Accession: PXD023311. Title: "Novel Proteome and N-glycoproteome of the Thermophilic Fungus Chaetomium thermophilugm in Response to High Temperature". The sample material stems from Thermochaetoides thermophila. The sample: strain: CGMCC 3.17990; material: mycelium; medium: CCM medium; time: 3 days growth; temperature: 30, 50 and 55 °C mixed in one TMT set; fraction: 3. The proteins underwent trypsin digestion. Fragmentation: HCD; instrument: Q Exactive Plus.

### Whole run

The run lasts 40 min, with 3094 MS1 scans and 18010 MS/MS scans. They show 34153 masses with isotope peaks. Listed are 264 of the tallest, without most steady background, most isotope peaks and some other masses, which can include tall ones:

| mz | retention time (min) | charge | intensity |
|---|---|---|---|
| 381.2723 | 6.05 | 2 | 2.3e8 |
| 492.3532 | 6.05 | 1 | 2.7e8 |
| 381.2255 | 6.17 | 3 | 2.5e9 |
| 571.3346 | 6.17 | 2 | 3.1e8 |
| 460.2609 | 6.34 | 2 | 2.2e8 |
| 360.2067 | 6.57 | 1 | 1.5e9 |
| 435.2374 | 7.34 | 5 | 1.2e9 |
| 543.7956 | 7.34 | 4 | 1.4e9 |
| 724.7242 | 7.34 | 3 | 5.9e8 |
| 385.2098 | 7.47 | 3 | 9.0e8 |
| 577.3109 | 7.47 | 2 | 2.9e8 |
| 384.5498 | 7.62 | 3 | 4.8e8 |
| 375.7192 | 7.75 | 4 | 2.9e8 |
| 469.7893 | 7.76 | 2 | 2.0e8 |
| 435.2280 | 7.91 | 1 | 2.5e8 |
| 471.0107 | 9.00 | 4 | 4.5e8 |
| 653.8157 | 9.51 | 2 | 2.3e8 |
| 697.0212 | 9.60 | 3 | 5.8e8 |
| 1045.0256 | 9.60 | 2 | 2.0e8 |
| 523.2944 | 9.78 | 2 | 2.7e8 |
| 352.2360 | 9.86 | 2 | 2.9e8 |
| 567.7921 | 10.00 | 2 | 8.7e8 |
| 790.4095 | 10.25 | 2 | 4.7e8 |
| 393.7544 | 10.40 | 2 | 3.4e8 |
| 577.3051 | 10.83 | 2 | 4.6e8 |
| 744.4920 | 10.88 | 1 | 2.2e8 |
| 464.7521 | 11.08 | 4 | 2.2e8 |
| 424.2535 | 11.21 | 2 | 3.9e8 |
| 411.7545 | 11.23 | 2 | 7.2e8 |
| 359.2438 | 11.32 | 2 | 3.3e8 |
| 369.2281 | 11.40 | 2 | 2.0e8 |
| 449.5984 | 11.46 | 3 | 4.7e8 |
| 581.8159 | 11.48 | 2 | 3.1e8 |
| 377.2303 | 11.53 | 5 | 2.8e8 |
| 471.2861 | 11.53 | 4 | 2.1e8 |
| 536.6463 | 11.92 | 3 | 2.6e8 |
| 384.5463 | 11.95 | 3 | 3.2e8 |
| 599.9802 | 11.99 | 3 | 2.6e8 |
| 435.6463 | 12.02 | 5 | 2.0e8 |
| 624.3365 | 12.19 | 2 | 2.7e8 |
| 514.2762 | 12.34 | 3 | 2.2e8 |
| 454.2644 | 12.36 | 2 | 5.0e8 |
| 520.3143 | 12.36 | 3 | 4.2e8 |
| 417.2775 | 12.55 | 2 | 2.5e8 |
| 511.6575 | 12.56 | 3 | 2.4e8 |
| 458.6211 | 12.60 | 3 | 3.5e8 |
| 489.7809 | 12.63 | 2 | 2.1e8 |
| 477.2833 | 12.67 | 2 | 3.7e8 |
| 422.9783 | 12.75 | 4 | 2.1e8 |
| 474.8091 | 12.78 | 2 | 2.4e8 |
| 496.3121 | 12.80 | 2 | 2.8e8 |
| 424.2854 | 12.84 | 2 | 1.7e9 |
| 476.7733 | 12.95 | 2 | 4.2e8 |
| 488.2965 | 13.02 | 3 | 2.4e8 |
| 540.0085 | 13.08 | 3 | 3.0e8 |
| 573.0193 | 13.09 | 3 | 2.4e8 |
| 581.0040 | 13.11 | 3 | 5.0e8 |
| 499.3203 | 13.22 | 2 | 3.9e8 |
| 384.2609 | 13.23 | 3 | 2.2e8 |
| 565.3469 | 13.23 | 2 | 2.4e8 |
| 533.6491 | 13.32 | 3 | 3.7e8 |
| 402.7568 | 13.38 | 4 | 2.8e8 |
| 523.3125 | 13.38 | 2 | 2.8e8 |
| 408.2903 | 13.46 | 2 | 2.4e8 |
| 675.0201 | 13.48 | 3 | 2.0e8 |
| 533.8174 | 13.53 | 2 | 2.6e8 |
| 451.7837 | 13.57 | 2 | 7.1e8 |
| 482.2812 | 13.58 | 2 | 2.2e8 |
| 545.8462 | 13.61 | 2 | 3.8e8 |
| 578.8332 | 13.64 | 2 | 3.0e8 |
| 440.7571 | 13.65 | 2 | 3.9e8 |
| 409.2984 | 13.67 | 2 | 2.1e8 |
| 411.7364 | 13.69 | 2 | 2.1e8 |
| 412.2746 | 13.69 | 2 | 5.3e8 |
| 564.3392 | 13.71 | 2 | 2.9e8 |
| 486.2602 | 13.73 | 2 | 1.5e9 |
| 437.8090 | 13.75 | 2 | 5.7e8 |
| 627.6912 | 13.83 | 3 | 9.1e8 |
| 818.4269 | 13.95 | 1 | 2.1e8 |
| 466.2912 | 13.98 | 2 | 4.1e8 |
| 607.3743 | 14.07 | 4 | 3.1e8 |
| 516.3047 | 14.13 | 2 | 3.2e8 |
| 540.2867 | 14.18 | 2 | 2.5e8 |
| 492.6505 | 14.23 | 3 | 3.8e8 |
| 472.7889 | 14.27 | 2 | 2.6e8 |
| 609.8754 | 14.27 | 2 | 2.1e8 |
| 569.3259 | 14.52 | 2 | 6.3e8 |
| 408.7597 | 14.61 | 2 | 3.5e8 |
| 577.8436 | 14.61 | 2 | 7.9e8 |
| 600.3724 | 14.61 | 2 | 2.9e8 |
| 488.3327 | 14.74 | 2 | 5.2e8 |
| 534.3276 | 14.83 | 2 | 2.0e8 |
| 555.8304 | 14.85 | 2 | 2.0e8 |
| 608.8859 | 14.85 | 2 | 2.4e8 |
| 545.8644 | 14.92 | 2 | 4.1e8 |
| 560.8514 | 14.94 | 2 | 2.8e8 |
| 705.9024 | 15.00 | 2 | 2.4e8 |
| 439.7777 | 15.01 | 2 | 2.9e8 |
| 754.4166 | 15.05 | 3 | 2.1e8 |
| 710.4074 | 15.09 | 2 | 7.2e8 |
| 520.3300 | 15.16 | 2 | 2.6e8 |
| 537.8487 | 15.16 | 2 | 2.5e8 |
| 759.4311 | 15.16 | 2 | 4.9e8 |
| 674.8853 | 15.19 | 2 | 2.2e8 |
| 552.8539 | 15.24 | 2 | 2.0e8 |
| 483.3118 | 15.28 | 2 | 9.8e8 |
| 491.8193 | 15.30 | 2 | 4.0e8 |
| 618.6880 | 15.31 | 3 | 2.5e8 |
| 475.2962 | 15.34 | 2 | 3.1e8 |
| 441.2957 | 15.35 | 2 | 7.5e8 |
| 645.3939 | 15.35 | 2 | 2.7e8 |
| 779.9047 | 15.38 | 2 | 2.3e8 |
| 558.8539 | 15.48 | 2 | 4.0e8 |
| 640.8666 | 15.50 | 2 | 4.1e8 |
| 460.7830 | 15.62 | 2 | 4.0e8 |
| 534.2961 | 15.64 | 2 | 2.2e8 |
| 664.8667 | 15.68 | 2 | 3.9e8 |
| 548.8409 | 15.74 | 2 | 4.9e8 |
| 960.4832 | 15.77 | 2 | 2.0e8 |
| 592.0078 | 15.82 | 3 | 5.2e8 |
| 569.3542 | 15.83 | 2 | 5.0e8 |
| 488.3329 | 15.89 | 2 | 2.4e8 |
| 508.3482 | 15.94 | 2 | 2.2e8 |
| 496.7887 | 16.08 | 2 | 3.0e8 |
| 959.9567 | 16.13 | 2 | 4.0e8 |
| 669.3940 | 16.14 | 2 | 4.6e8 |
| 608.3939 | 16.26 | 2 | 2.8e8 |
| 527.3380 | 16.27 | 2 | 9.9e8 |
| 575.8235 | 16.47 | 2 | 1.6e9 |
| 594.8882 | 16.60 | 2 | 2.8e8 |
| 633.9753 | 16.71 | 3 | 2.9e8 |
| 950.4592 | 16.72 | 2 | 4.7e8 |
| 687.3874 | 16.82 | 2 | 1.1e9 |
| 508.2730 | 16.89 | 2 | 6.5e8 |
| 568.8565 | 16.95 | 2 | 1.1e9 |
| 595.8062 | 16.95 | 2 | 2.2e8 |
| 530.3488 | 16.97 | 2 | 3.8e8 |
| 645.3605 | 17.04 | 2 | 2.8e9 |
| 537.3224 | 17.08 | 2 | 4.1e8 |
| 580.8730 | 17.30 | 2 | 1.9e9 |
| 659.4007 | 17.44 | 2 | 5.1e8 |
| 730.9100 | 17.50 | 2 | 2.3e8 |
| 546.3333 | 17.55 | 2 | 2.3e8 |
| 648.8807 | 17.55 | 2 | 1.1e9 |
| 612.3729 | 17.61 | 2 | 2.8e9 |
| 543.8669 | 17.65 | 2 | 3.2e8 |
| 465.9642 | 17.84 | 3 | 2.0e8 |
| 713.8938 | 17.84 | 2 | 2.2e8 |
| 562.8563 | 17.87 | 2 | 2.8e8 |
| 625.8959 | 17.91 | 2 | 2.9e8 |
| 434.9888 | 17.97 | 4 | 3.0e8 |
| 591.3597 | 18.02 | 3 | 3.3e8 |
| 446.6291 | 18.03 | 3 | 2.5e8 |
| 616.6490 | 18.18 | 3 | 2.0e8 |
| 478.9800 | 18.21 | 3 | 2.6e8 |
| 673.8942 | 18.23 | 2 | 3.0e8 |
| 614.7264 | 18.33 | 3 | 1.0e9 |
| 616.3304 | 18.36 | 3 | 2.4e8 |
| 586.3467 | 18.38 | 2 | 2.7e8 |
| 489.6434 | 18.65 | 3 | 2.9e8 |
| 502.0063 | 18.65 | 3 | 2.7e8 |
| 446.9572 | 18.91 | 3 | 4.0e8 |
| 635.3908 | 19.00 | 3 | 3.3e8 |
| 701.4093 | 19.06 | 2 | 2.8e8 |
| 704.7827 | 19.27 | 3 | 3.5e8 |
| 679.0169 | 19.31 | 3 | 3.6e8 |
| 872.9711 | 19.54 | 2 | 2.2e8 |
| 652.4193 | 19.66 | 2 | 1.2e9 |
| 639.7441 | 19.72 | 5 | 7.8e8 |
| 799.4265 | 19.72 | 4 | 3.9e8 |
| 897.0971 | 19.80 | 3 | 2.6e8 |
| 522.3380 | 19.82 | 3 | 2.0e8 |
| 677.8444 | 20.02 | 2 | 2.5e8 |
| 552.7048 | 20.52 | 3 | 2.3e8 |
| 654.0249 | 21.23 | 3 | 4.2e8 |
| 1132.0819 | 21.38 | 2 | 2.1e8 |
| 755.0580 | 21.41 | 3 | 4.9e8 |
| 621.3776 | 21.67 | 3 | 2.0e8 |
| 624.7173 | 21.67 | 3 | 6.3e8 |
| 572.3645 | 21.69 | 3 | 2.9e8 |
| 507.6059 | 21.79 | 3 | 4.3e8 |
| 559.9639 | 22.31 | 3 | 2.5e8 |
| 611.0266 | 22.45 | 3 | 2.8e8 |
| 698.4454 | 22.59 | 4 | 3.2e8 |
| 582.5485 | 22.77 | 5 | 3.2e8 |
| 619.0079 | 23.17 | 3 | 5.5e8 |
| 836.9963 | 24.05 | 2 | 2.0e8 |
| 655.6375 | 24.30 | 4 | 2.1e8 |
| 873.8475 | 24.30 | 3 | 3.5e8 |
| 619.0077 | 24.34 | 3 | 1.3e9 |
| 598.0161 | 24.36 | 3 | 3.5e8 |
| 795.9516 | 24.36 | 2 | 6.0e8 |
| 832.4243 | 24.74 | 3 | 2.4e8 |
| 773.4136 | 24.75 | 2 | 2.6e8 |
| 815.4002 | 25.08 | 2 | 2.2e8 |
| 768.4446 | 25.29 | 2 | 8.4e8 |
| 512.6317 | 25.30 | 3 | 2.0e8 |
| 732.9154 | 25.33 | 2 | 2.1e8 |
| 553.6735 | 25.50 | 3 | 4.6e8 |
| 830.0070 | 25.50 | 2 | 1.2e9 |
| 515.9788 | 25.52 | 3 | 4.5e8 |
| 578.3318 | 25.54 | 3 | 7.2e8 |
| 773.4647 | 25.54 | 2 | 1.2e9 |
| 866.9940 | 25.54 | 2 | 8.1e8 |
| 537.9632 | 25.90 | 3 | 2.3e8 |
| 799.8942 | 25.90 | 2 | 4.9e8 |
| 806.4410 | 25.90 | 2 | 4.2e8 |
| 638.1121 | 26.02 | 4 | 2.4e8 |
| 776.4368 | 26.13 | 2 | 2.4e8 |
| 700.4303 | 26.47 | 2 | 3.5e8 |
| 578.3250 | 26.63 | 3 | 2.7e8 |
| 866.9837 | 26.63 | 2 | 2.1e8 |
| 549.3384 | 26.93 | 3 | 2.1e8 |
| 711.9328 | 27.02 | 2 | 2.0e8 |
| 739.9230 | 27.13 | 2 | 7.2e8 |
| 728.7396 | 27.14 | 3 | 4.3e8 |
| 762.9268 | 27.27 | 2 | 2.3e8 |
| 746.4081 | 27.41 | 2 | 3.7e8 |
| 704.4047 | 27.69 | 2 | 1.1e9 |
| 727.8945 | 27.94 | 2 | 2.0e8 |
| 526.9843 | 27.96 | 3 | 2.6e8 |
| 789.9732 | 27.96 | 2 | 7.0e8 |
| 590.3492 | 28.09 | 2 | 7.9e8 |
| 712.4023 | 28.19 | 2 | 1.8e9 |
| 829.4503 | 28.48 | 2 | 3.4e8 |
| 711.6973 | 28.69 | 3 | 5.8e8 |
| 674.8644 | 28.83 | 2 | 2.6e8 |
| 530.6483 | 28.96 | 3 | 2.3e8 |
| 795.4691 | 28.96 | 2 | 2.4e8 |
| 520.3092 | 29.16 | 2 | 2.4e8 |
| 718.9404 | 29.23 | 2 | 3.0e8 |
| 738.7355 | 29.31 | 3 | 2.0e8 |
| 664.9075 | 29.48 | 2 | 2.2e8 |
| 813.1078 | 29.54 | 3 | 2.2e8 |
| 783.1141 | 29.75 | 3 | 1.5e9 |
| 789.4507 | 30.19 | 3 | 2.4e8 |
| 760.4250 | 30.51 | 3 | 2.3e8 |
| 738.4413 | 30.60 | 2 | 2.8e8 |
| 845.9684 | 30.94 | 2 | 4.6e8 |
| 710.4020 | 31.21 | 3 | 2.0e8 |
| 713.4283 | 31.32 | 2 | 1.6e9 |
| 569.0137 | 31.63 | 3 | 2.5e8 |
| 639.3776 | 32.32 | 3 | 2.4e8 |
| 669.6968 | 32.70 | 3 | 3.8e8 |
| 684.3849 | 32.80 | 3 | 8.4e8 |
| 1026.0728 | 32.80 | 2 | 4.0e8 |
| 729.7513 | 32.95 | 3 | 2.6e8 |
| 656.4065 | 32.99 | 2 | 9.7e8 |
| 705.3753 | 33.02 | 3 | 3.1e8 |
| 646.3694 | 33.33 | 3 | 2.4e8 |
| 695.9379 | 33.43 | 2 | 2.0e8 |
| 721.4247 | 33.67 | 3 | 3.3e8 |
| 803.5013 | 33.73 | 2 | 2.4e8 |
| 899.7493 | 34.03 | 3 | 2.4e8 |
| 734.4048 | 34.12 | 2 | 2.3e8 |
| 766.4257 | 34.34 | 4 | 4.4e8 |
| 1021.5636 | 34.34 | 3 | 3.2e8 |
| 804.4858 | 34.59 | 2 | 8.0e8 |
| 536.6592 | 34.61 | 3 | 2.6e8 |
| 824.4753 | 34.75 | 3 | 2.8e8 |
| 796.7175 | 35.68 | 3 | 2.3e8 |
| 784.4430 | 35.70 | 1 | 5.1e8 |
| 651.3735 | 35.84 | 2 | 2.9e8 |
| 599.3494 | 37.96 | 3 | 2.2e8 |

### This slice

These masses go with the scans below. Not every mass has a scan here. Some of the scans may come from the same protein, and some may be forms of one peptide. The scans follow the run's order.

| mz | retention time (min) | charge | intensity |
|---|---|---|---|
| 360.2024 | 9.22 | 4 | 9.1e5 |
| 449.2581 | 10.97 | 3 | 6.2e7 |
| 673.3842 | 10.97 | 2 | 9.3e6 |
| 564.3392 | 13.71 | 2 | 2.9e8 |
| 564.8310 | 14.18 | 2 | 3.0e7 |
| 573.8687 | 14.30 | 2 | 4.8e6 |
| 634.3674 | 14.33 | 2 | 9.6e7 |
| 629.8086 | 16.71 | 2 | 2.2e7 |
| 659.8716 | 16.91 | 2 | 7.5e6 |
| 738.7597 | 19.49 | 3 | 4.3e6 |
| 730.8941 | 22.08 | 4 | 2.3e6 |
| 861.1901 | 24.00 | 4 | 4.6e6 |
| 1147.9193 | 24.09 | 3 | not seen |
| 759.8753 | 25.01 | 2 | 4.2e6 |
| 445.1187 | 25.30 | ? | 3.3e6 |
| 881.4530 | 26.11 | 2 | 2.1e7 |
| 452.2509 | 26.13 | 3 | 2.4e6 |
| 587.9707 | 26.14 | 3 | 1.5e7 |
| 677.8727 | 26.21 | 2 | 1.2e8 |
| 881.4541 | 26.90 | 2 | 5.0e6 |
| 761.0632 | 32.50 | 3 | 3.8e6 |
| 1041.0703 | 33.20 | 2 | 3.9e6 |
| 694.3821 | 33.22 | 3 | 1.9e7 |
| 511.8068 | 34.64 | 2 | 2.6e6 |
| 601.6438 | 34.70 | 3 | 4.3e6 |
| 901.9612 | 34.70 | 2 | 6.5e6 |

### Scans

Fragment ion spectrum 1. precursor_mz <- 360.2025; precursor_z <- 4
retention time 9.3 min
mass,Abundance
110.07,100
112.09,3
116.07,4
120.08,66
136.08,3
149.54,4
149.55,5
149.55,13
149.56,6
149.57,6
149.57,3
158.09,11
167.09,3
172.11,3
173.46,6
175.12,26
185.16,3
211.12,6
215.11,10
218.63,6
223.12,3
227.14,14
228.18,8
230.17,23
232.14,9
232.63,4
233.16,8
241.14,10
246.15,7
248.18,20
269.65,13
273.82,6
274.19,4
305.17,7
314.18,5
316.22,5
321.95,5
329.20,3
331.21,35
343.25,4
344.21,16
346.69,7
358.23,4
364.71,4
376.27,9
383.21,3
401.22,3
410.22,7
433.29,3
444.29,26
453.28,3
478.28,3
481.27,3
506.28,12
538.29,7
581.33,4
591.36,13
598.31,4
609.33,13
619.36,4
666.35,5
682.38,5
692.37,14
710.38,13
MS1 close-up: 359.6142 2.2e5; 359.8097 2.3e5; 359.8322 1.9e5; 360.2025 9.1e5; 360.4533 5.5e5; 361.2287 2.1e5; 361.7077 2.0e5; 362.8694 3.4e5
Assignments: 175.12 y1; 232.14 y2; 331.21 y3; 444.29 y4; 591.36 y5; 364.71 y6++; 344.21 b1; 481.27 b2; 241.14 b2++; 538.29 b3; 269.65 b3++; 609.33 b4; 305.17 b4++; 710.38 b5; 158.09 y1-NH3; 215.11 y2-NH3; 314.18 y3-NH3; 232.63 b2-NH3++; 692.37 b5-H2O; 346.69 b5-H2O++; 316.22 a1; 453.28 a2; 581.33 a4; 682.38 a5; 110.07 immonium H; 112.09 immonium R-NH3; 120.08 immonium F; 230.17 tag ion
Match: [+229.1629]-NHGATHFIVGR
Conf.: very strong
Alternative assignments: none
Source protein: Sulfate adenylyltransferase (MET3, G0S120, Chaetomium thermophilum)

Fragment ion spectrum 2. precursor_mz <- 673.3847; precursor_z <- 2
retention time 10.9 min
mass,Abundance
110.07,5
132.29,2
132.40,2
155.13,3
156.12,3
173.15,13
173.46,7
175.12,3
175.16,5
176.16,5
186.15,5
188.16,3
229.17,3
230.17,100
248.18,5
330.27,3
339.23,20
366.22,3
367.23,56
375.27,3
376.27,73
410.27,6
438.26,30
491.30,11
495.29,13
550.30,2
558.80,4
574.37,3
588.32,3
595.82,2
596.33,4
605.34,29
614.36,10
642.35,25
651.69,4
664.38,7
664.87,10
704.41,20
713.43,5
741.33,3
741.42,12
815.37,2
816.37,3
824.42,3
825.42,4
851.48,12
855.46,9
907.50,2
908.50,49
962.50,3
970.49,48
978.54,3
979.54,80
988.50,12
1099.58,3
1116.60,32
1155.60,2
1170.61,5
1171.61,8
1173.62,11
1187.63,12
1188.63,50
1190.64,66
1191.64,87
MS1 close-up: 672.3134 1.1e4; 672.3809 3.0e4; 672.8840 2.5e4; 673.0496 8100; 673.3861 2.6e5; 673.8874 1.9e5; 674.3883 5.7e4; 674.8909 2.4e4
Assignments: 376.27 y1; 491.30 y2; 605.34 y3; 704.41 y4; 851.48 y5; 908.50 y6; 979.54 y7; 367.23 b1; 438.26 b2; 495.29 b3; 642.35 b4; 741.42 b5; 855.46 b6; 970.49 b7; 588.32 y3-NH3; 339.23 a1; 410.27 a2; 614.36 a4; 713.43 a5; 664.38 prec-H2O++; 664.87 prec-NH3++; 110.07 immonium H; 230.17 tag ion
Match: [+229.1629]-HAGFVNDK[+229.1629]
Conf.: very strong
Alternative assignments: none
Source protein: Putative 60S ribosomal protein (CTHT_0070250, G0SHJ6, Chaetomium thermophilum)

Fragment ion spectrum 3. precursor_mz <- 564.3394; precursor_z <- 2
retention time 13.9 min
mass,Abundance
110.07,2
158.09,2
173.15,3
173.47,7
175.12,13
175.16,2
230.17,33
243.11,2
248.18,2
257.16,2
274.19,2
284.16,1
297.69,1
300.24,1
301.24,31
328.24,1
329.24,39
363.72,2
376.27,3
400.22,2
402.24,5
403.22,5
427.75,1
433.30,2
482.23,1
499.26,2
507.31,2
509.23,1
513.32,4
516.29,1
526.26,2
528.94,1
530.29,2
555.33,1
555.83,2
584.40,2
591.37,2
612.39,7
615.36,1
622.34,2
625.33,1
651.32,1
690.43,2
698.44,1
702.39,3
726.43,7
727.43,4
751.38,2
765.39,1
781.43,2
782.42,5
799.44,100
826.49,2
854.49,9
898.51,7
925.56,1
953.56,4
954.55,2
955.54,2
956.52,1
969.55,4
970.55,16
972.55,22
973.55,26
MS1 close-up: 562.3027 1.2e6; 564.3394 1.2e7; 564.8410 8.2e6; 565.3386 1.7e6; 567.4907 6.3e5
Assignments: 175.12 y1; 274.19 y2; 402.24 y3; 516.29 y4; 615.36 y5; 702.39 y6; 799.44 y7; 400.22 y7++; 329.24 b1; 513.32 b3; 612.39 b4; 726.43 b5; 854.49 b6; 953.56 b7; 158.09 y1-NH3; 257.16 y2-NH3; 499.26 y4-NH3; 781.43 y7-H2O; 782.42 y7-NH3; 301.24 a1; 584.40 a4; 698.44 a5; 826.49 a6; 925.56 a7; 555.33 prec-H2O++; 555.83 prec-NH3++; 243.11 int NQ; 284.16 int PSV; 526.26 int PSVNQ; 625.33 int PSVNQV; 230.17 tag ion
Match: [+229.1629]-VPSVNQVR
Conf.: very strong
Alternative assignments: none
Source protein: Citrate synthase (CTHT_0010810, G0S0Q0, Chaetomium thermophilum)

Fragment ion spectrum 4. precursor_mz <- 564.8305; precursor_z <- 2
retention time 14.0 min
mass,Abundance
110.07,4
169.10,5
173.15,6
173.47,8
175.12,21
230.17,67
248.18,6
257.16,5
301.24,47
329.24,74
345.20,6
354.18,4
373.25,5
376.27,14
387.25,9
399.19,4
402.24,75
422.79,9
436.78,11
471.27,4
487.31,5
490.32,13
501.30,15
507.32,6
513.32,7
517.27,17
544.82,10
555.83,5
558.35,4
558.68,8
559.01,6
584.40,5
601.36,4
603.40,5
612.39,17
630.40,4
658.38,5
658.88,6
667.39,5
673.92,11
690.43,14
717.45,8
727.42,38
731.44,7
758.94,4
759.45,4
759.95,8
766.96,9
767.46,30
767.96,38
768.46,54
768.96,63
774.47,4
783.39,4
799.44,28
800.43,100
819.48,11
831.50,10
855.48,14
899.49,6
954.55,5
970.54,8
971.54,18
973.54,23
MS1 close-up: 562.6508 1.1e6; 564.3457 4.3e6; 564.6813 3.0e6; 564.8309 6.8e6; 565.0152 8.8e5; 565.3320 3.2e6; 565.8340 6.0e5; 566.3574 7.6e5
Compared with scan 3, this peptide measures about 0.98 Da heavier. Recurring here: that scan's b1, b3, b4, y1 and y3. Shifted by that mass: that scan's b5 to 727.42, b6 to 855.48, b7 to 954.55, y4 to 517.27, y7 to 800.43.
Assignments: 175.12 y1; 402.24 y3; 517.27 y4; 800.43 y7; 329.24 b1; 513.32 b3; 612.39 b4; 727.42 b5; 855.48 b6; 954.55 b7; 257.16 y2-NH3; 783.39 y7-NH3; 301.24 a1; 584.40 a4; 555.83 prec-H2O++; 399.19 int PSVN[+0.9840]; 230.17 tag ion
Match: [+229.1629]-VPSVN[+0.9840]QVR
Conf.: very strong
Alternative assignments: none
Source protein: Citrate synthase (CTHT_0010810, G0S0Q0, Chaetomium thermophilum)

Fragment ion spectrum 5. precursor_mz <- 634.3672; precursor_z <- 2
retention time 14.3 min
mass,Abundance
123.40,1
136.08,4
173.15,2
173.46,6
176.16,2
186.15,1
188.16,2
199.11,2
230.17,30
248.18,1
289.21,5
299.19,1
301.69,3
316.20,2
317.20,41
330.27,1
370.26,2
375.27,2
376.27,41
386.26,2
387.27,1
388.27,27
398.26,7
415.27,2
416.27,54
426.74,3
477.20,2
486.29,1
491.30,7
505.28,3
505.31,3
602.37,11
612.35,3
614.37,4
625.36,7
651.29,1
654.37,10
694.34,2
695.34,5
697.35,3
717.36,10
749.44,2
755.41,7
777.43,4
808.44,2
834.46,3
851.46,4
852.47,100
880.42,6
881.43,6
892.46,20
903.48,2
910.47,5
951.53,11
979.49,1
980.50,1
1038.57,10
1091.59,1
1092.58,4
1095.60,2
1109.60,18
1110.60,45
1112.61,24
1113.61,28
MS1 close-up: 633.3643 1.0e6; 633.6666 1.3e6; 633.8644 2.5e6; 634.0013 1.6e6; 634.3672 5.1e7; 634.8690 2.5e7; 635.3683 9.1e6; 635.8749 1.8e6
Assignments: 376.27 y1; 491.30 y2; 654.37 y3; 755.41 y4; 852.47 y5; 426.74 y5++; 951.53 y6; 317.20 b1; 416.27 b2; 614.37 b4; 777.43 b5; 892.46 b6; 834.46 y5-H2O; 398.26 b2-H2O; 289.21 a1; 388.27 a2; 749.44 a5; 625.36 prec-H2O++; 199.11 int PT; 477.20 int PTYD; 136.08 immonium Y; 230.17 tag ion
Match: [+229.1629]-SVPTYDK[+229.1629]
Conf.: very strong
Alternative assignments: none
Source protein: 2,3-bisphosphoglycerate-independent phosphoglycerate mutase (CTHT_0016420, G0S293, Chaetomium thermophilum)

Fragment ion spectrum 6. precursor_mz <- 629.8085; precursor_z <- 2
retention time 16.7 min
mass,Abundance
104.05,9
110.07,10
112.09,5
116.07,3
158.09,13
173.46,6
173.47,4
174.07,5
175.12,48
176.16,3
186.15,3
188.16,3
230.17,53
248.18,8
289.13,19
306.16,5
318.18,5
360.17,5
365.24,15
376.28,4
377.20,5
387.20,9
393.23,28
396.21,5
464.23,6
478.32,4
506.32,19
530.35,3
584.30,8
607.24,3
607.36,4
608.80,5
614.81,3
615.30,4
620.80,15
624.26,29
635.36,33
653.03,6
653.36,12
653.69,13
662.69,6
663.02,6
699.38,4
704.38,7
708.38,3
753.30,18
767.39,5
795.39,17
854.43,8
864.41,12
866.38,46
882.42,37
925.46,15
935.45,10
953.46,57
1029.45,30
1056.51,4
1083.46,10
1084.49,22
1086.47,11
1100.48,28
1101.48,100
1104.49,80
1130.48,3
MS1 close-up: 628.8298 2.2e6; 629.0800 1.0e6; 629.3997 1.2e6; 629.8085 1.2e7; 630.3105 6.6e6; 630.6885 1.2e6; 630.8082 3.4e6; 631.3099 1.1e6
Assignments: 175.12 y1; 306.16 y2; 377.20 y3; 464.23 y4; 624.26 y5; 753.30 y6; 866.38 y7; 393.23 b1; 506.32 b2; 635.36 b3; 795.39 b4; 882.42 b5; 953.46 b6; 1084.49 b7; 158.09 y1-NH3; 289.13 y2-NH3; 360.17 y3-NH3; 607.24 y5-NH3; 864.41 b5-H2O; 935.45 b6-H2O; 365.24 a1; 478.32 a2; 607.36 a3; 767.39 a4; 854.43 a5; 925.46 a6; 1056.51 a7; 620.80 prec-H2O++; 104.05 immonium M; 112.09 immonium R-NH3; 230.17 tag ion
Match: [+229.1629]-YLEC[+57.0215]SAMR
Conf.: very strong
Alternative assignments: none
Source protein: GTP-binding protein RHO3 (CTHT_0001180, G0RZ01, Chaetomium thermophilum)

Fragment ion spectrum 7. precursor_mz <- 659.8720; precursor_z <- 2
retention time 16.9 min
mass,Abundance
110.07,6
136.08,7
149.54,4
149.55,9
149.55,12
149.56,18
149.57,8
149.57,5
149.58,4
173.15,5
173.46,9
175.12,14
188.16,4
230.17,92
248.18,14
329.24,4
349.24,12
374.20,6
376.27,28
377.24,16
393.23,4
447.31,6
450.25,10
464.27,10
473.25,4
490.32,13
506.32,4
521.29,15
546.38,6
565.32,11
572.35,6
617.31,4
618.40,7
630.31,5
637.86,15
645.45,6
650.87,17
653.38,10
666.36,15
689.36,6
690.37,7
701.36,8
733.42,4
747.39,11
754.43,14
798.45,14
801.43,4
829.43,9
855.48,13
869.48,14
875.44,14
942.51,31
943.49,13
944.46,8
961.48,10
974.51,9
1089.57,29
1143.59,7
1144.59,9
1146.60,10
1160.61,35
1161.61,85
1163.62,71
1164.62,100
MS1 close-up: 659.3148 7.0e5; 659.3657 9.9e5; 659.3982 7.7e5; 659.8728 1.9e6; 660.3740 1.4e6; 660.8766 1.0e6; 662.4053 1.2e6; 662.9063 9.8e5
Assignments: 376.27 y1; 490.32 y2; 653.38 y3; 754.43 y4; 855.48 y5; 942.51 y6; 377.24 b1; 464.27 b2; 565.32 b3; 666.36 b4; 829.43 b5; 349.24 a1; 801.43 a5; 650.87 prec-H2O++; 136.08 immonium Y; 230.17 tag ion
Match: [+229.1629]-FSTTYNK[+229.1629]
Conf.: very strong
Alternative assignments: none
Source protein: Conserved oligomeric Golgi complex subunit 8 (CTHT_0003010, G0RZH8, Chaetomium thermophilum)

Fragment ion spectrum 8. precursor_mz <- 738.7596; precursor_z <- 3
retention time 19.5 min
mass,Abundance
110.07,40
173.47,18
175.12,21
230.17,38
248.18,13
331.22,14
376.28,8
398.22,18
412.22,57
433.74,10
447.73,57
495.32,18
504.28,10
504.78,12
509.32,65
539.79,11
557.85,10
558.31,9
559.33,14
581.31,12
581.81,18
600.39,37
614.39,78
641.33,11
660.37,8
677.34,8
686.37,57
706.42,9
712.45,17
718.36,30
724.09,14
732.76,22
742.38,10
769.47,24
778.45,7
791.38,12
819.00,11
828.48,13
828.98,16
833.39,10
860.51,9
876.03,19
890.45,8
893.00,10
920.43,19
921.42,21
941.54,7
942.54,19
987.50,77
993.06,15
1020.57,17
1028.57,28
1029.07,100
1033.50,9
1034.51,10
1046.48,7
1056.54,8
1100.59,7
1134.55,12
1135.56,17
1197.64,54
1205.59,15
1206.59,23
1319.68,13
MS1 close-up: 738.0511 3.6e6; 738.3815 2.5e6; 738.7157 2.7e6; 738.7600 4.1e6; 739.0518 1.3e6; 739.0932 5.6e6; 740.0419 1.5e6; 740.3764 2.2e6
Assignments: 175.12 y1; 677.34 y6; 791.38 y7; 890.45 y8; 987.50 y9; 1100.59 y10; 1197.64 y11; 828.48 y13++; 893.00 y14++; 942.54 y15++; 331.22 b1; 559.33 b3; 660.37 b4; 509.32 b5++; 557.85 b6++; 614.39 b7++; 712.45 b9++; 769.47 b10++; 819.00 b11++; 876.03 b12++; 941.54 b13++; 732.76 prec-H2O+++; 230.17 tag ion; 828.98 y13++ M+1
Match: [+229.1629]-TVETK[+229.1629]PLPVNVNMASR
Conf.: very strong
Alternative assignments: none
Source protein: RNA splicing factor (Pad-1)-like protein (CTHT_0006960, G0RYJ9, Chaetomium thermophilum)

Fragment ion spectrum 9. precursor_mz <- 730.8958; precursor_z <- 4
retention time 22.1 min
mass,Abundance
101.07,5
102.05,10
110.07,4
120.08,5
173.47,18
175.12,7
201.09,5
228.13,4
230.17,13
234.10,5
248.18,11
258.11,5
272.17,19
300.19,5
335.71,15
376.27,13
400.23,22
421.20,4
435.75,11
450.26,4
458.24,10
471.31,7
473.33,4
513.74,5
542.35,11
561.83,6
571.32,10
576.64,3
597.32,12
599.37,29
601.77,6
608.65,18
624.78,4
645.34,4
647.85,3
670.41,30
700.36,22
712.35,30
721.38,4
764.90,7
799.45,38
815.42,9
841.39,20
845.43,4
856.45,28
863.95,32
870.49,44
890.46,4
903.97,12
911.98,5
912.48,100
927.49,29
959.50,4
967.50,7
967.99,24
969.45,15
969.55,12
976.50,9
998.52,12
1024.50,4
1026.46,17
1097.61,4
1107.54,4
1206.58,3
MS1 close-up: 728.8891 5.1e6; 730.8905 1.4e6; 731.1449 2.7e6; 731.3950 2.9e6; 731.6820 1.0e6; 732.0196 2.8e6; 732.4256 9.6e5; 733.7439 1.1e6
Assignments: 175.12 y1; 561.83 y7++; 647.85 y9++; 721.38 y10++; 764.90 y11++; 815.42 y12++; 863.95 y13++; 912.48 y14++; 608.65 y14+++; 976.50 y15++; 471.31 b3; 542.35 b4; 599.37 b5; 670.41 b6; 799.45 b7; 870.49 b8; 969.55 b9; 1097.61 b10; 903.97 y14-NH3++; 967.50 y15-H2O++; 967.99 y15-NH3++; 201.09 int AE; 228.13 int VQ; 258.11 int GAE; 101.07 immonium Q; 102.05 immonium E; 120.08 immonium F; 230.17 tag ion
Match: [+229.1629]-AVAAGAEAVQPPTSFGDK[+229.1629]E[+57.0215]TGFVR
Conf.: moderate
Alternative assignments: none
Source protein: 4-hydroxyphenylpyruvate dioxygenase (CTHT_0002700, G0RZE7, Chaetomium thermophilum), if the peptide is right

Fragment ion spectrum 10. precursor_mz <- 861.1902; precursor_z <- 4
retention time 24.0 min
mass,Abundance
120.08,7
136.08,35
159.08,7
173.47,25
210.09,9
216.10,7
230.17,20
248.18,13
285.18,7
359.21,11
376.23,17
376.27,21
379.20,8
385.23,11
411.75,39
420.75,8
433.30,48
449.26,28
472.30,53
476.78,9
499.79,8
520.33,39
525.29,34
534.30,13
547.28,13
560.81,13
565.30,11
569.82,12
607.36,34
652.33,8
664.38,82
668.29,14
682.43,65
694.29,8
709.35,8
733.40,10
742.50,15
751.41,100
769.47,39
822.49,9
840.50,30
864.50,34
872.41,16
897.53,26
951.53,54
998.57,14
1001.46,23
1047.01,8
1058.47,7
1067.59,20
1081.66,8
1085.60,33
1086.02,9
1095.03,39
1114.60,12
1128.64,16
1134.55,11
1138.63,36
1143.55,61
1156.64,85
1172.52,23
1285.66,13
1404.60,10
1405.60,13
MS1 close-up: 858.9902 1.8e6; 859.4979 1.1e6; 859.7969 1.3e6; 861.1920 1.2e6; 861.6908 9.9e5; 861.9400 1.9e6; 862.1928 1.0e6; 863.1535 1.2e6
Assignments: 376.27 y1; 433.30 y2; 520.33 y3; 607.36 y4; 664.38 y5; 751.41 y6; 864.50 y7; 951.53 y8; 1114.60 y9; 1285.66 y11; 1095.03 y20++; 1143.55 y21++; 359.21 b1; 472.30 b2; 682.43 b4; 769.47 b5; 840.50 b6; 897.53 b7; 998.57 b8; 1085.60 b9; 1156.64 b10; 733.40 y6-H2O; 1086.02 y20-H2O++; 1134.55 y21-H2O++; 822.49 b6-H2O; 1067.59 b9-H2O; 1138.63 b10-H2O; 1128.64 a10; 159.08 int SA; 216.10 int SAG; 379.20 int PPPS; 565.30 int PPPSSV; 136.08 immonium Y; 230.17 tag ion
Match: [+229.1629]-EIPISAGTSAPPPSSVSGYEGNYSLSGSSGK[+229.1629]
Conf.: very strong
Alternative assignments: none
Source protein: Uncharacterized protein (CTHT_0050330, G0SD06, Chaetomium thermophilum)

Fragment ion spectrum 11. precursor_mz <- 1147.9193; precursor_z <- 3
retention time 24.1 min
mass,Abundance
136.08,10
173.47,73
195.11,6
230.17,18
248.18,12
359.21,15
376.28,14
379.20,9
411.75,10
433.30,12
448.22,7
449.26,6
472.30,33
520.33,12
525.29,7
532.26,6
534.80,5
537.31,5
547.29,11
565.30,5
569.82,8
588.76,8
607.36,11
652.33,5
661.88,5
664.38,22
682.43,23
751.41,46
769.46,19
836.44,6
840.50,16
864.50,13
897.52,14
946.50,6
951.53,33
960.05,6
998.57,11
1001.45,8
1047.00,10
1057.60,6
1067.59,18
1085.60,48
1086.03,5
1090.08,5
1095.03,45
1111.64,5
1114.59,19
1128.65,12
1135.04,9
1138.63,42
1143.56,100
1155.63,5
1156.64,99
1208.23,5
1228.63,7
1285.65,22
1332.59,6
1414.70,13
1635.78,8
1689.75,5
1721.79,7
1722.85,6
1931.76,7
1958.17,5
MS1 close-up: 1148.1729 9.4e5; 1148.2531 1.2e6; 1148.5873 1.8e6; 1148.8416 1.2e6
Same neutral mass as scan 10, in a different charge state and at about the same time. The peaks in common include scan 10's y5, y6, y7, y8, y9, y11, y20++ and y21++.
Assignments: 376.28 y1; 433.30 y2; 520.33 y3; 607.36 y4; 664.38 y5; 751.41 y6; 864.50 y7; 951.53 y8; 1114.59 y9; 1228.63 y10; 1285.65 y11; 1414.70 y12; 1095.03 y20++; 1143.56 y21++; 359.21 b1; 472.30 b2; 682.43 b4; 769.46 b5; 840.50 b6; 897.52 b7; 998.57 b8; 1085.60 b9; 1156.64 b10; 1086.03 y20-H2O++; 1135.04 y21-NH3++; 1067.59 b9-H2O; 1138.63 b10-H2O; 1128.65 a10; 195.11 int PP; 379.20 int PPPS; 565.30 int PPPSSV; 136.08 immonium Y; 230.17 tag ion
Match: [+229.1629]-EIPISAGTSAPPPSSVSGYEGNYSLSGSSGK[+229.1629]
Conf.: very strong
Alternative assignments: none
Source protein: Uncharacterized protein (CTHT_0050330, G0SD06, Chaetomium thermophilum)

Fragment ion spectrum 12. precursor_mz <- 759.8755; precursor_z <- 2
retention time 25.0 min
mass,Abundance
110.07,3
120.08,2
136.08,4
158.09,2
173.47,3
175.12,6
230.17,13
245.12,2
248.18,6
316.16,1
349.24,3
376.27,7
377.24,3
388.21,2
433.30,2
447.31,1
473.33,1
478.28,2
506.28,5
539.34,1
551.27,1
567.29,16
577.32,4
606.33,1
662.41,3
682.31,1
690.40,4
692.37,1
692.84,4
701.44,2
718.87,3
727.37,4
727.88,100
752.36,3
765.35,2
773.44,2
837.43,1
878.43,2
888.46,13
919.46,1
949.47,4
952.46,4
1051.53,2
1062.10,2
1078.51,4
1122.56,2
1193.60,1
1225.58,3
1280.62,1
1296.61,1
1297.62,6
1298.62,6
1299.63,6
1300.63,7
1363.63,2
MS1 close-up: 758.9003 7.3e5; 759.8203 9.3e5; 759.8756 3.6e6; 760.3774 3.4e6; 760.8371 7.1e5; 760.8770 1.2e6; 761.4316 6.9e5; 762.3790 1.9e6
Assignments: 175.12 y1; 567.29 y5; 682.31 y6; 377.24 b1; 506.28 b2; 577.32 b3; 690.40 b4; 837.43 b5; 952.46 b6; 158.09 y1-NH3; 245.12 y2-NH3; 316.16 y3-NH3; 765.35 y7-CH4SO; 878.43 y8-CH4SO; 949.47 y9-CH4SO; 1078.51 y10-CH4SO; 773.44 b5-CH4SO; 888.46 b6-CH4SO; 1051.53 b7-CH4SO; 1122.56 b8-CH4SO; 1193.60 b9-CH4SO; 349.24 a1; 478.28 a2; 662.41 a4; 727.88 prec-CH4SO++; 120.08 immonium F; 136.08 immonium Y; 230.17 tag ion
Match: [+229.1629]-FEALM[+15.9949]DYAASR
Conf.: very strong
Alternative assignments: none
Source protein: Citrate synthase (CTHT_0010810, G0S0Q0, Chaetomium thermophilum)

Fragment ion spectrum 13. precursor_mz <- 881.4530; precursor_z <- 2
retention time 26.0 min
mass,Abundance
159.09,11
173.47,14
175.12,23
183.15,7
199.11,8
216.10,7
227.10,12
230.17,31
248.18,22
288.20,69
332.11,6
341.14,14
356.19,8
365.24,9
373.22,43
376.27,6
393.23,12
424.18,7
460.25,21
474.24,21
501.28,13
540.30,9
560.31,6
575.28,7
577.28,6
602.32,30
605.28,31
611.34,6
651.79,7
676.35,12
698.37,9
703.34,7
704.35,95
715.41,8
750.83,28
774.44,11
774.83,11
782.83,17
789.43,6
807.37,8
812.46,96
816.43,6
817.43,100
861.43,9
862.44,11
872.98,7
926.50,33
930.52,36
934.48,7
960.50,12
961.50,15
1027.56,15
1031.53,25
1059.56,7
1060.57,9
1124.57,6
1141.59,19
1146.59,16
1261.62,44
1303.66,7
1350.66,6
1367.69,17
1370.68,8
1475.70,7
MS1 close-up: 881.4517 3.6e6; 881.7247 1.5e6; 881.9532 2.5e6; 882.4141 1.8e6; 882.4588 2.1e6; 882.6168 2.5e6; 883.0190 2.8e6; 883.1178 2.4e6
Assignments: 175.12 y1; 288.20 y2; 460.25 y4; 575.28 y5; 703.34 y6; 393.23 b1; 540.30 b2; 611.34 b3; 698.37 b4; 861.43 b5; 960.50 b6; 1059.56 b7; 365.24 a1; 230.17 tag ion; 961.50 b6 M+1; 1060.57 b7 M+1
Match: [+229.1629]-YFASYVVQN[+0.9840]GDIR
Conf.: very strong
Alternative assignments: none
Source protein: 4-hydroxyphenylpyruvate dioxygenase (CTHT_0002700, G0RZE7, Chaetomium thermophilum)

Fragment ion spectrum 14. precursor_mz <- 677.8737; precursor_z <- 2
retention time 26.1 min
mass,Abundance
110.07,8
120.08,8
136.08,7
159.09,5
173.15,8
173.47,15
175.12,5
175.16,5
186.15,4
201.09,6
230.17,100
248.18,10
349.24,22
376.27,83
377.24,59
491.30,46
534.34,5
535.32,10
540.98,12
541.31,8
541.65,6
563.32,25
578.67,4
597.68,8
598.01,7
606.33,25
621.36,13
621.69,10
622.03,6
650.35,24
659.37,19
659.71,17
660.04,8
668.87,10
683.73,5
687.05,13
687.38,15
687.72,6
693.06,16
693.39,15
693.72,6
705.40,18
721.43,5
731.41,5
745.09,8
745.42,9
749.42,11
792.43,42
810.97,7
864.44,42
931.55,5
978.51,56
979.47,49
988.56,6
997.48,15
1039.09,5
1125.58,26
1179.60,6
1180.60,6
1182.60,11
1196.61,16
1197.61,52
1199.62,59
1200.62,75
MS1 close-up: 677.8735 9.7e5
Assignments: 376.27 y1; 491.30 y2; 606.33 y3; 705.40 y4; 792.43 y5; 978.51 y6; 377.24 b1; 563.32 b2; 650.35 b3; 749.42 b4; 864.44 b5; 979.47 b6; 687.38 y4-H2O; 731.41 b4-H2O; 349.24 a1; 535.32 a2; 721.43 a4; 668.87 prec-H2O++; 120.08 immonium F; 159.09 immonium W; 230.17 tag ion
Match: [+229.1629]-FWSVDDK[+229.1629]
Conf.: very strong
Alternative assignments: none
Source protein: 4-hydroxyphenylpyruvate dioxygenase (CTHT_0002700, G0RZE7, Chaetomium thermophilum)

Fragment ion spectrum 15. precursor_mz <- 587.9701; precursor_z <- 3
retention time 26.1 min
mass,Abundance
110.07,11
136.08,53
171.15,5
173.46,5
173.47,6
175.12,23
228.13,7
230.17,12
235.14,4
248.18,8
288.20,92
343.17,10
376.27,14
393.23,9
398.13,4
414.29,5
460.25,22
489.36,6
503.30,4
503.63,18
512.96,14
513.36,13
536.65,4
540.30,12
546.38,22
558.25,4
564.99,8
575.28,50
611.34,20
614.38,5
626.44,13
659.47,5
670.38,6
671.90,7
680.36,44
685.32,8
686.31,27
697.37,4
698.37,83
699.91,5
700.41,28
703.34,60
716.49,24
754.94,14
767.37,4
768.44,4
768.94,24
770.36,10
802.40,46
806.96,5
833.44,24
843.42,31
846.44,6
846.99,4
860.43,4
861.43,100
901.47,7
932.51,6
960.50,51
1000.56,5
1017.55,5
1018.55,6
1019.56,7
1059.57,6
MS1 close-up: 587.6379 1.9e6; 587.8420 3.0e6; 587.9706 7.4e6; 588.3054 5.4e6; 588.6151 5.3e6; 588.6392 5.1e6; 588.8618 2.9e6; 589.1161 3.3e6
The same neutral mass as scan 13, at another charge and at about the same time. Shared peaks include scan 13's b5, b6, b7, y1, y2, y4, y5 and y6.
Assignments: 175.12 y1; 288.20 y2; 460.25 y4; 575.28 y5; 703.34 y6; 802.40 y7; 901.47 y8; 393.23 b1; 540.30 b2; 611.34 b3; 698.37 b4; 861.43 b5; 960.50 b6; 1059.57 b7; 558.25 y5-NH3; 685.32 y6-H2O; 686.31 y6-NH3; 343.17 y6-H2O++; 680.36 b4-H2O; 843.42 b5-H2O; 670.38 a4; 833.44 a5; 932.51 a6; 228.13 int VQ; 136.08 immonium Y; 230.17 tag ion
Match: [+229.1629]-YFASYVVQN[+0.9840]GDIR
Conf.: very strong
Alternative assignments: none
Source protein: 4-hydroxyphenylpyruvate dioxygenase (CTHT_0002700, G0RZE7, Chaetomium thermophilum)

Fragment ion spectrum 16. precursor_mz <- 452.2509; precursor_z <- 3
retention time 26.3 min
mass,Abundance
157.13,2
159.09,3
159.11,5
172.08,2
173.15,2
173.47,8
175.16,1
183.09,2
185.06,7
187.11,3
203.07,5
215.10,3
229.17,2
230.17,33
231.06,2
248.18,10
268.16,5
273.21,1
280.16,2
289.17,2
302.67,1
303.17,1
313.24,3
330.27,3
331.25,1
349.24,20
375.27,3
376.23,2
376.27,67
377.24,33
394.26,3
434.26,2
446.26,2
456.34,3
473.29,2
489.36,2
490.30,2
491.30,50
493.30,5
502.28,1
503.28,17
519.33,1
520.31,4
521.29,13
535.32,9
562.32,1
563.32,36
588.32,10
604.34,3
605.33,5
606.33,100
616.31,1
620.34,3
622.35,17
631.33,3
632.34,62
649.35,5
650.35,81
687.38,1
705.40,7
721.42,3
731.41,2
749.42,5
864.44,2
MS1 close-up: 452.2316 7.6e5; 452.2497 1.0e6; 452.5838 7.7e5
The same neutral mass as scan 14, at another charge and at about the same time. Shared peaks include scan 14's b2, b3, b4, b5, y1, y2, y3 and y4.
Assignments: 376.27 y1; 491.30 y2; 606.33 y3; 705.40 y4; 377.24 b1; 563.32 b2; 650.35 b3; 749.42 b4; 864.44 b5; 473.29 y2-H2O; 588.32 y3-H2O; 687.38 y4-H2O; 632.34 b3-H2O; 731.41 b4-H2O; 349.24 a1; 535.32 a2; 622.35 a3; 721.42 a4; 159.11 int SV-CO; 187.11 int SV; 203.07 int DD-CO; 215.10 int VD; 231.06 int DD; 159.09 immonium W; 230.17 tag ion
Match: [+229.1629]-FWSVDDK[+229.1629]
Conf.: very strong
Alternative assignments: none
Source protein: 4-hydroxyphenylpyruvate dioxygenase (CTHT_0002700, G0RZE7, Chaetomium thermophilum)

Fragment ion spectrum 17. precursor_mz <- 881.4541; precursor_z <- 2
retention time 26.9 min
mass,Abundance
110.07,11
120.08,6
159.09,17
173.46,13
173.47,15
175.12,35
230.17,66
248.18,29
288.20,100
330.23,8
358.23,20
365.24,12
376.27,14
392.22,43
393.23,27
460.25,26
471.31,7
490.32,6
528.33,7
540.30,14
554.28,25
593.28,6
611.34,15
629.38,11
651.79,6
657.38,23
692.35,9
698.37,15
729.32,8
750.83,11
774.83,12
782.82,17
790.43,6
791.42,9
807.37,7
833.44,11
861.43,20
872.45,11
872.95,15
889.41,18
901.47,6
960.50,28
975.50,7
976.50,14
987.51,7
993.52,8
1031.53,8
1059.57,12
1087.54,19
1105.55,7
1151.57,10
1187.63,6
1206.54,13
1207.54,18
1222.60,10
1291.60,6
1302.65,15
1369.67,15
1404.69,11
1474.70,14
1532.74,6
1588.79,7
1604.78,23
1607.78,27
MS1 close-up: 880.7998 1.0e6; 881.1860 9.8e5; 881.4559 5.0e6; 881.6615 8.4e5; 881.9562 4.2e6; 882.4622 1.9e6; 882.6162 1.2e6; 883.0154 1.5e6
The same precursor as scan 13. Shared peaks include scan 13's b3, b4, b5, b6, b7, y1, y2 and y4.
Assignments: 175.12 y1; 288.20 y2; 460.25 y4; 901.47 y8; 1151.57 y10; 1222.60 y11; 1369.67 y12; 393.23 b1; 540.30 b2; 611.34 b3; 698.37 b4; 861.43 b5; 960.50 b6; 1059.57 b7; 1187.63 b8; 1302.65 b9; 1474.70 b11; 365.24 a1; 833.44 a5; 872.45 prec-H2O++; 872.95 prec-NH3++; 120.08 immonium F; 230.17 tag ion
Match: [+229.1629]-YFASYVVQN[+0.9840]GDIR
Conf.: very strong
Alternative assignments: none
Source protein: 4-hydroxyphenylpyruvate dioxygenase (CTHT_0002700, G0RZE7, Chaetomium thermophilum)

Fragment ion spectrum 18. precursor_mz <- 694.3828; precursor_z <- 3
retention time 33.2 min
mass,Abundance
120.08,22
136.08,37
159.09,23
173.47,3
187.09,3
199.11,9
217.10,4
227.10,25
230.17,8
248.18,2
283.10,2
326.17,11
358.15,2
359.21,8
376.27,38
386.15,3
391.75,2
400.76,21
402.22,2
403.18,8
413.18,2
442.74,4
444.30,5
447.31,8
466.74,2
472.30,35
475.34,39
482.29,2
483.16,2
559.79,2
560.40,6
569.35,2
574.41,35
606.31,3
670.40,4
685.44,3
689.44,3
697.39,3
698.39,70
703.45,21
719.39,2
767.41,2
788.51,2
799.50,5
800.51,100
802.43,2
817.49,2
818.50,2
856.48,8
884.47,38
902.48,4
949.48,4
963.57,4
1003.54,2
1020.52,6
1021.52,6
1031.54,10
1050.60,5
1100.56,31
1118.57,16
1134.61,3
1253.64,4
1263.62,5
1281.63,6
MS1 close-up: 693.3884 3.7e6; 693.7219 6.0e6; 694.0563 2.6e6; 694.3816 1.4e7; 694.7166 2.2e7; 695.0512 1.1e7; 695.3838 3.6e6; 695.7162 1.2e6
Assignments: 376.27 y1; 475.34 y2; 574.41 y3; 703.45 y4; 800.51 y5; 400.76 y5++; 963.57 y6; 482.29 y6++; 1050.60 y7; 359.21 b1; 472.30 b2; 569.35 b3; 698.39 b4; 884.47 b5; 1031.54 b6; 1118.57 b7; 1281.63 b8; 685.44 y4-H2O; 391.75 y5-H2O++; 1100.56 b7-H2O; 1263.62 b8-H2O; 444.30 a2; 670.40 a4; 856.48 a5; 1003.54 a6; 1253.64 a8; 199.11 int PE-CO; 227.10 int PE; 326.17 int PEV; 413.18 int PEW; 120.08 immonium F; 136.08 immonium Y; 159.09 immonium W; 230.17 tag ion
Match: [+229.1629]-EIPEWFSYPEVVK[+229.1629]
Conf.: very strong
Alternative assignments: none
Source protein: Sulfate adenylyltransferase (MET3, G0S120, Chaetomium thermophilum)

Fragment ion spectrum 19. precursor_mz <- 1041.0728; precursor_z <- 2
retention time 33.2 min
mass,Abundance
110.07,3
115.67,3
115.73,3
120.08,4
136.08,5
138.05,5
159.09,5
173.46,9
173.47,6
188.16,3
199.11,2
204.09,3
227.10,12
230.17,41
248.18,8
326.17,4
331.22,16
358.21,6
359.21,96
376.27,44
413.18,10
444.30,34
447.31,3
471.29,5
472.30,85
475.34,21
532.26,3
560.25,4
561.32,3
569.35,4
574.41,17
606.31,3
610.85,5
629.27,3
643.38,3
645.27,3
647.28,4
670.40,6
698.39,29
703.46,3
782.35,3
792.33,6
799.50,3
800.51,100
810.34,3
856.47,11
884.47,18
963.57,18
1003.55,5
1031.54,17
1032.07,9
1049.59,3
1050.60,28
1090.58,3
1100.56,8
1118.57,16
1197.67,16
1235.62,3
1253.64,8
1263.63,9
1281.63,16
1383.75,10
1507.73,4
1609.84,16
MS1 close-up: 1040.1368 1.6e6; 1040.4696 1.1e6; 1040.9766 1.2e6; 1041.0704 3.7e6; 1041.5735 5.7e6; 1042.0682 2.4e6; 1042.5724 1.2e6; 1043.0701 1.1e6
The same neutral mass as scan 18, at another charge and at about the same time. The peaks in common include scan 18's b8, y1, y2, y3, y4, y5, y6 and y7.
Assignments: 376.27 y1; 475.34 y2; 574.41 y3; 703.46 y4; 800.51 y5; 963.57 y6; 1050.60 y7; 1197.67 y8; 1383.75 y9; 1609.84 y11; 359.21 b1; 472.30 b2; 569.35 b3; 698.39 b4; 884.47 b5; 1031.54 b6; 1118.57 b7; 1281.63 b8; 1507.73 b10; 1100.56 b7-H2O; 1263.63 b8-H2O; 331.22 a1; 444.30 a2; 670.40 a4; 856.47 a5; 1003.55 a6; 1090.58 a7; 1253.64 a8; 1032.07 prec-H2O++; 199.11 int PE-CO; 227.10 int PE; 326.17 int PEV; 413.18 int PEW; 560.25 int PEWF; 647.28 int PEWFS; 810.34 int PEWFSY; 120.08 immonium F; 136.08 immonium Y; 159.09 immonium W; 230.17 tag ion
Match: [+229.1629]-EIPEWFSYPEVVK[+229.1629]
Conf.: very strong
Alternative assignments: none
Source protein: Sulfate adenylyltransferase (MET3, G0S120, Chaetomium thermophilum)

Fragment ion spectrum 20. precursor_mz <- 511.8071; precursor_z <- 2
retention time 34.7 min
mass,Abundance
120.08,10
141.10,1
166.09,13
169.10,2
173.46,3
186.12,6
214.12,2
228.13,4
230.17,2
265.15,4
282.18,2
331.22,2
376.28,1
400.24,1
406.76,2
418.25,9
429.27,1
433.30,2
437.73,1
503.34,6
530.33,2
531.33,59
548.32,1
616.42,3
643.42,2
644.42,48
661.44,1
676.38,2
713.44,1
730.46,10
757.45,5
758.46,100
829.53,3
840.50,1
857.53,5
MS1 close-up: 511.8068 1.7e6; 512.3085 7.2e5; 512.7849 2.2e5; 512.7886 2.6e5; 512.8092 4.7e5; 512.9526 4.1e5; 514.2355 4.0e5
Assignments: 166.09 y1; 265.15 y2; 331.22 b1; 418.25 b2; 531.33 b3; 644.42 b4; 758.46 b5; 857.53 b6; 400.24 b2-H2O; 840.50 b6-NH3; 503.34 a3; 616.42 a4; 730.46 a5; 829.53 a6; 186.12 int NV-CO; 214.12 int NV; 228.13 int LN; 120.08 immonium F; 230.17 tag ion
Match: [+229.1629]-TSLLNVF
Conf.: very strong
Alternative assignments: none
Source protein: GTP-binding protein RHO3 (CTHT_0001180, G0RZ01, Chaetomium thermophilum)

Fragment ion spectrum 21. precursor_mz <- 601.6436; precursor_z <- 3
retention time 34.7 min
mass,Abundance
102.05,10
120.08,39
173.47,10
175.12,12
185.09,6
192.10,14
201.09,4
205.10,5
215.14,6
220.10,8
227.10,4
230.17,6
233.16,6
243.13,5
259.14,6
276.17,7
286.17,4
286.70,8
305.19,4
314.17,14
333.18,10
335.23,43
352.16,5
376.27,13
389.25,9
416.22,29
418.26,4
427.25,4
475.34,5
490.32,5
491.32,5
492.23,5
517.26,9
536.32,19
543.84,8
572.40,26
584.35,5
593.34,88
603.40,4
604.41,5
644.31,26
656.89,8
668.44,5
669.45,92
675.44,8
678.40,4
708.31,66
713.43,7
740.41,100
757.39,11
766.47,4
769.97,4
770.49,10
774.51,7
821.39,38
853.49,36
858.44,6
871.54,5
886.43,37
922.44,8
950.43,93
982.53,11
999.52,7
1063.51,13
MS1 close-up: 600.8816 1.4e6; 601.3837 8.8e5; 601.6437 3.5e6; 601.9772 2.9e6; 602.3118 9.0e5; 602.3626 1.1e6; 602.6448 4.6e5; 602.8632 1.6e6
Assignments: 175.12 y1; 276.17 y2; 389.25 y3; 536.32 y4; 593.34 y5; 740.41 y6; 853.49 y7; 427.25 y7++; 982.53 y8; 492.23 b2; 708.31 b4; 821.39 b5; 950.43 b6; 1063.51 b7; 259.14 y2-NH3; 644.31 b4-CH4SO; 757.39 b5-CH4SO; 886.43 b6-CH4SO; 999.52 b7-CH4SO; 922.44 a6; 205.10 int FG; 215.14 int LT; 243.13 int LE; 352.16 int FGF; 102.05 immonium E; 120.08 immonium F; 230.17 tag ion
Match: [+229.1629]-M[+15.9949]DTDLEIFGFLTR
Conf.: very strong
Alternative assignments: none
Source protein: Aminopeptidase-like protein (CTHT_0067260, G0SGR2, Chaetomium thermophilum)

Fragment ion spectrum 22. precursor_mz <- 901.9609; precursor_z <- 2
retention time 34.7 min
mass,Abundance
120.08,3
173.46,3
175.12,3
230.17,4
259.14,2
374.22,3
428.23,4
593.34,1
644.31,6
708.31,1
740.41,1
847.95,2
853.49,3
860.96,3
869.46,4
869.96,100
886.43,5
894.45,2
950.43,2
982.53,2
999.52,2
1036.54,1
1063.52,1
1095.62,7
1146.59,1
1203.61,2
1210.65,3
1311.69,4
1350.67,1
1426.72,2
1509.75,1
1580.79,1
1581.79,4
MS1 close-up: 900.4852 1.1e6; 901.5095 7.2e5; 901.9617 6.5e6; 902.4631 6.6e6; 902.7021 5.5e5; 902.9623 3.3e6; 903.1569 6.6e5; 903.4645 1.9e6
The same neutral mass as scan 21, at another charge and at about the same time. Shared peaks include scan 21's b4, b6, b7, y1, y5, y6, y7 and y8.
Assignments: 175.12 y1; 593.34 y5; 740.41 y6; 853.49 y7; 982.53 y8; 1095.62 y9; 1210.65 y10; 1311.69 y11; 1426.72 y12; 708.31 b4; 950.43 b6; 1063.52 b7; 259.14 y2-NH3; 428.23 b2-CH4SO; 644.31 b4-CH4SO; 886.43 b6-CH4SO; 999.52 b7-CH4SO; 1146.59 b8-CH4SO; 1203.61 b9-CH4SO; 1350.67 b10-CH4SO; 1509.75 b11-H2O; 869.96 prec-CH4SO++; 120.08 immonium F; 230.17 tag ion
Match: [+229.1629]-M[+15.9949]DTDLEIFGFLTR
Conf.: very strong
Alternative assignments: none
Source protein: Aminopeptidase-like protein (CTHT_0067260, G0SGR2, Chaetomium thermophilum)

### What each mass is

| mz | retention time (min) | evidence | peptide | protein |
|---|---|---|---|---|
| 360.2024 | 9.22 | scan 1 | [+229.1629]-NHGATHFIVGR | MET3 |
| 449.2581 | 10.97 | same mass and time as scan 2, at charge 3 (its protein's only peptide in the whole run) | [+229.1629]-HAGFVNDK[+229.1629] | Putative 60S ribosomal protein (G0SHJ6) (rests on one peptide) |
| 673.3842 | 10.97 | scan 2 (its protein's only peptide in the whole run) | [+229.1629]-HAGFVNDK[+229.1629] | Putative 60S ribosomal protein (G0SHJ6) (rests on one peptide) |
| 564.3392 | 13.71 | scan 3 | [+229.1629]-VPSVNQVR | Citrate synthase (G0S0Q0) |
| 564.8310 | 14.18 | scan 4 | [+229.1629]-VPSVN[+0.9840]QVR | Citrate synthase (G0S0Q0) |
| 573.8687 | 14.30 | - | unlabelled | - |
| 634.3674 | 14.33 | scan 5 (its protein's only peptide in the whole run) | [+229.1629]-SVPTYDK[+229.1629] | 2,3-bisphosphoglycerate-independent phosphoglycerate mutase (G0S293) (rests on one peptide) |
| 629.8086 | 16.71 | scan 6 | [+229.1629]-YLEC[+57.0215]SAMR | GTP-binding protein RHO3 (G0RZ01) |
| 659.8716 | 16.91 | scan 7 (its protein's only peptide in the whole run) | [+229.1629]-FSTTYNK[+229.1629] | Conserved oligomeric Golgi complex subunit 8 (G0RZH8) (rests on one peptide) |
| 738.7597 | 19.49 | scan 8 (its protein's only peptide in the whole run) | [+229.1629]-TVETK[+229.1629]PLPVNVNMASR | RNA splicing factor (Pad-1)-like protein (G0RYJ9) (rests on one peptide) |
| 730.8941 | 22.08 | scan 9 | [+229.1629]-AVAAGAEAVQPPTSFGDK[+229.1629]E[+57.0215]TGFVR (uncertain) | 4-hydroxyphenylpyruvate dioxygenase (G0RZE7), if the peptide is right |
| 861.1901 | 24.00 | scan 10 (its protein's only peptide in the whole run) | [+229.1629]-EIPISAGTSAPPPSSVSGYEGNYSLSGSSGK[+229.1629] | Uncharacterized protein (G0SD06) (rests on one peptide) |
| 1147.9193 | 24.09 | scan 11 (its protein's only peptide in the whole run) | [+229.1629]-EIPISAGTSAPPPSSVSGYEGNYSLSGSSGK[+229.1629] | Uncharacterized protein (G0SD06) (rests on one peptide) |
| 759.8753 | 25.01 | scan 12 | [+229.1629]-FEALM[+15.9949]DYAASR | Citrate synthase (G0S0Q0) |
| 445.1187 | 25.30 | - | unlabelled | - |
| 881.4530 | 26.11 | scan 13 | [+229.1629]-YFASYVVQN[+0.9840]GDIR | 4-hydroxyphenylpyruvate dioxygenase (G0RZE7) |
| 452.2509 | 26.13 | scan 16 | [+229.1629]-FWSVDDK[+229.1629] | 4-hydroxyphenylpyruvate dioxygenase (G0RZE7) |
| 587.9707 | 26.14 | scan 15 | [+229.1629]-YFASYVVQN[+0.9840]GDIR | 4-hydroxyphenylpyruvate dioxygenase (G0RZE7) |
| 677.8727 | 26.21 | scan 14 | [+229.1629]-FWSVDDK[+229.1629] | 4-hydroxyphenylpyruvate dioxygenase (G0RZE7) |
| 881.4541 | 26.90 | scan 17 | [+229.1629]-YFASYVVQN[+0.9840]GDIR | 4-hydroxyphenylpyruvate dioxygenase (G0RZE7) |
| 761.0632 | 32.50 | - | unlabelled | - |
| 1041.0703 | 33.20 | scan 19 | [+229.1629]-EIPEWFSYPEVVK[+229.1629] | MET3 |
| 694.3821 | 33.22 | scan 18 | [+229.1629]-EIPEWFSYPEVVK[+229.1629] | MET3 |
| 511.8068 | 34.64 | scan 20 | [+229.1629]-TSLLNVF | GTP-binding protein RHO3 (G0RZ01) |
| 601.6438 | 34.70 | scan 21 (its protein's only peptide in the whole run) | [+229.1629]-M[+15.9949]DTDLEIFGFLTR | Aminopeptidase-like protein (G0SGR2) (rests on one peptide) |
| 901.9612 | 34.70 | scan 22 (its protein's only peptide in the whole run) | [+229.1629]-M[+15.9949]DTDLEIFGFLTR | Aminopeptidase-like protein (G0SGR2) (rests on one peptide) |

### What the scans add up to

- Scans 1, 18 and 19: 2 peptides of Sulfate adenylyltransferase (MET3, G0S120, Chaetomium thermophilum). These scans cover residues 346-356 and 435-447 of its 637 residues.
- Scans 3, 4 and 12: 2 peptides of Citrate synthase (CTHT_0010810, G0S0Q0, Chaetomium thermophilum). These scans cover residues 131-138 and 364-374 of its 473 residues.
- Scans 6 and 20: 2 peptides of GTP-binding protein RHO3 (CTHT_0001180, G0RZ01, Chaetomium thermophilum). These scans cover residues 26-32 and 183-190 of its 220 residues.
- Scans 13, 14, 15, 16 and 17: 2 peptides of 4-hydroxyphenylpyruvate dioxygenase (CTHT_0002700, G0RZE7, Chaetomium thermophilum). These scans cover residues 60-72 and 229-235 of its 403 residues. Scan 9 may belong here too.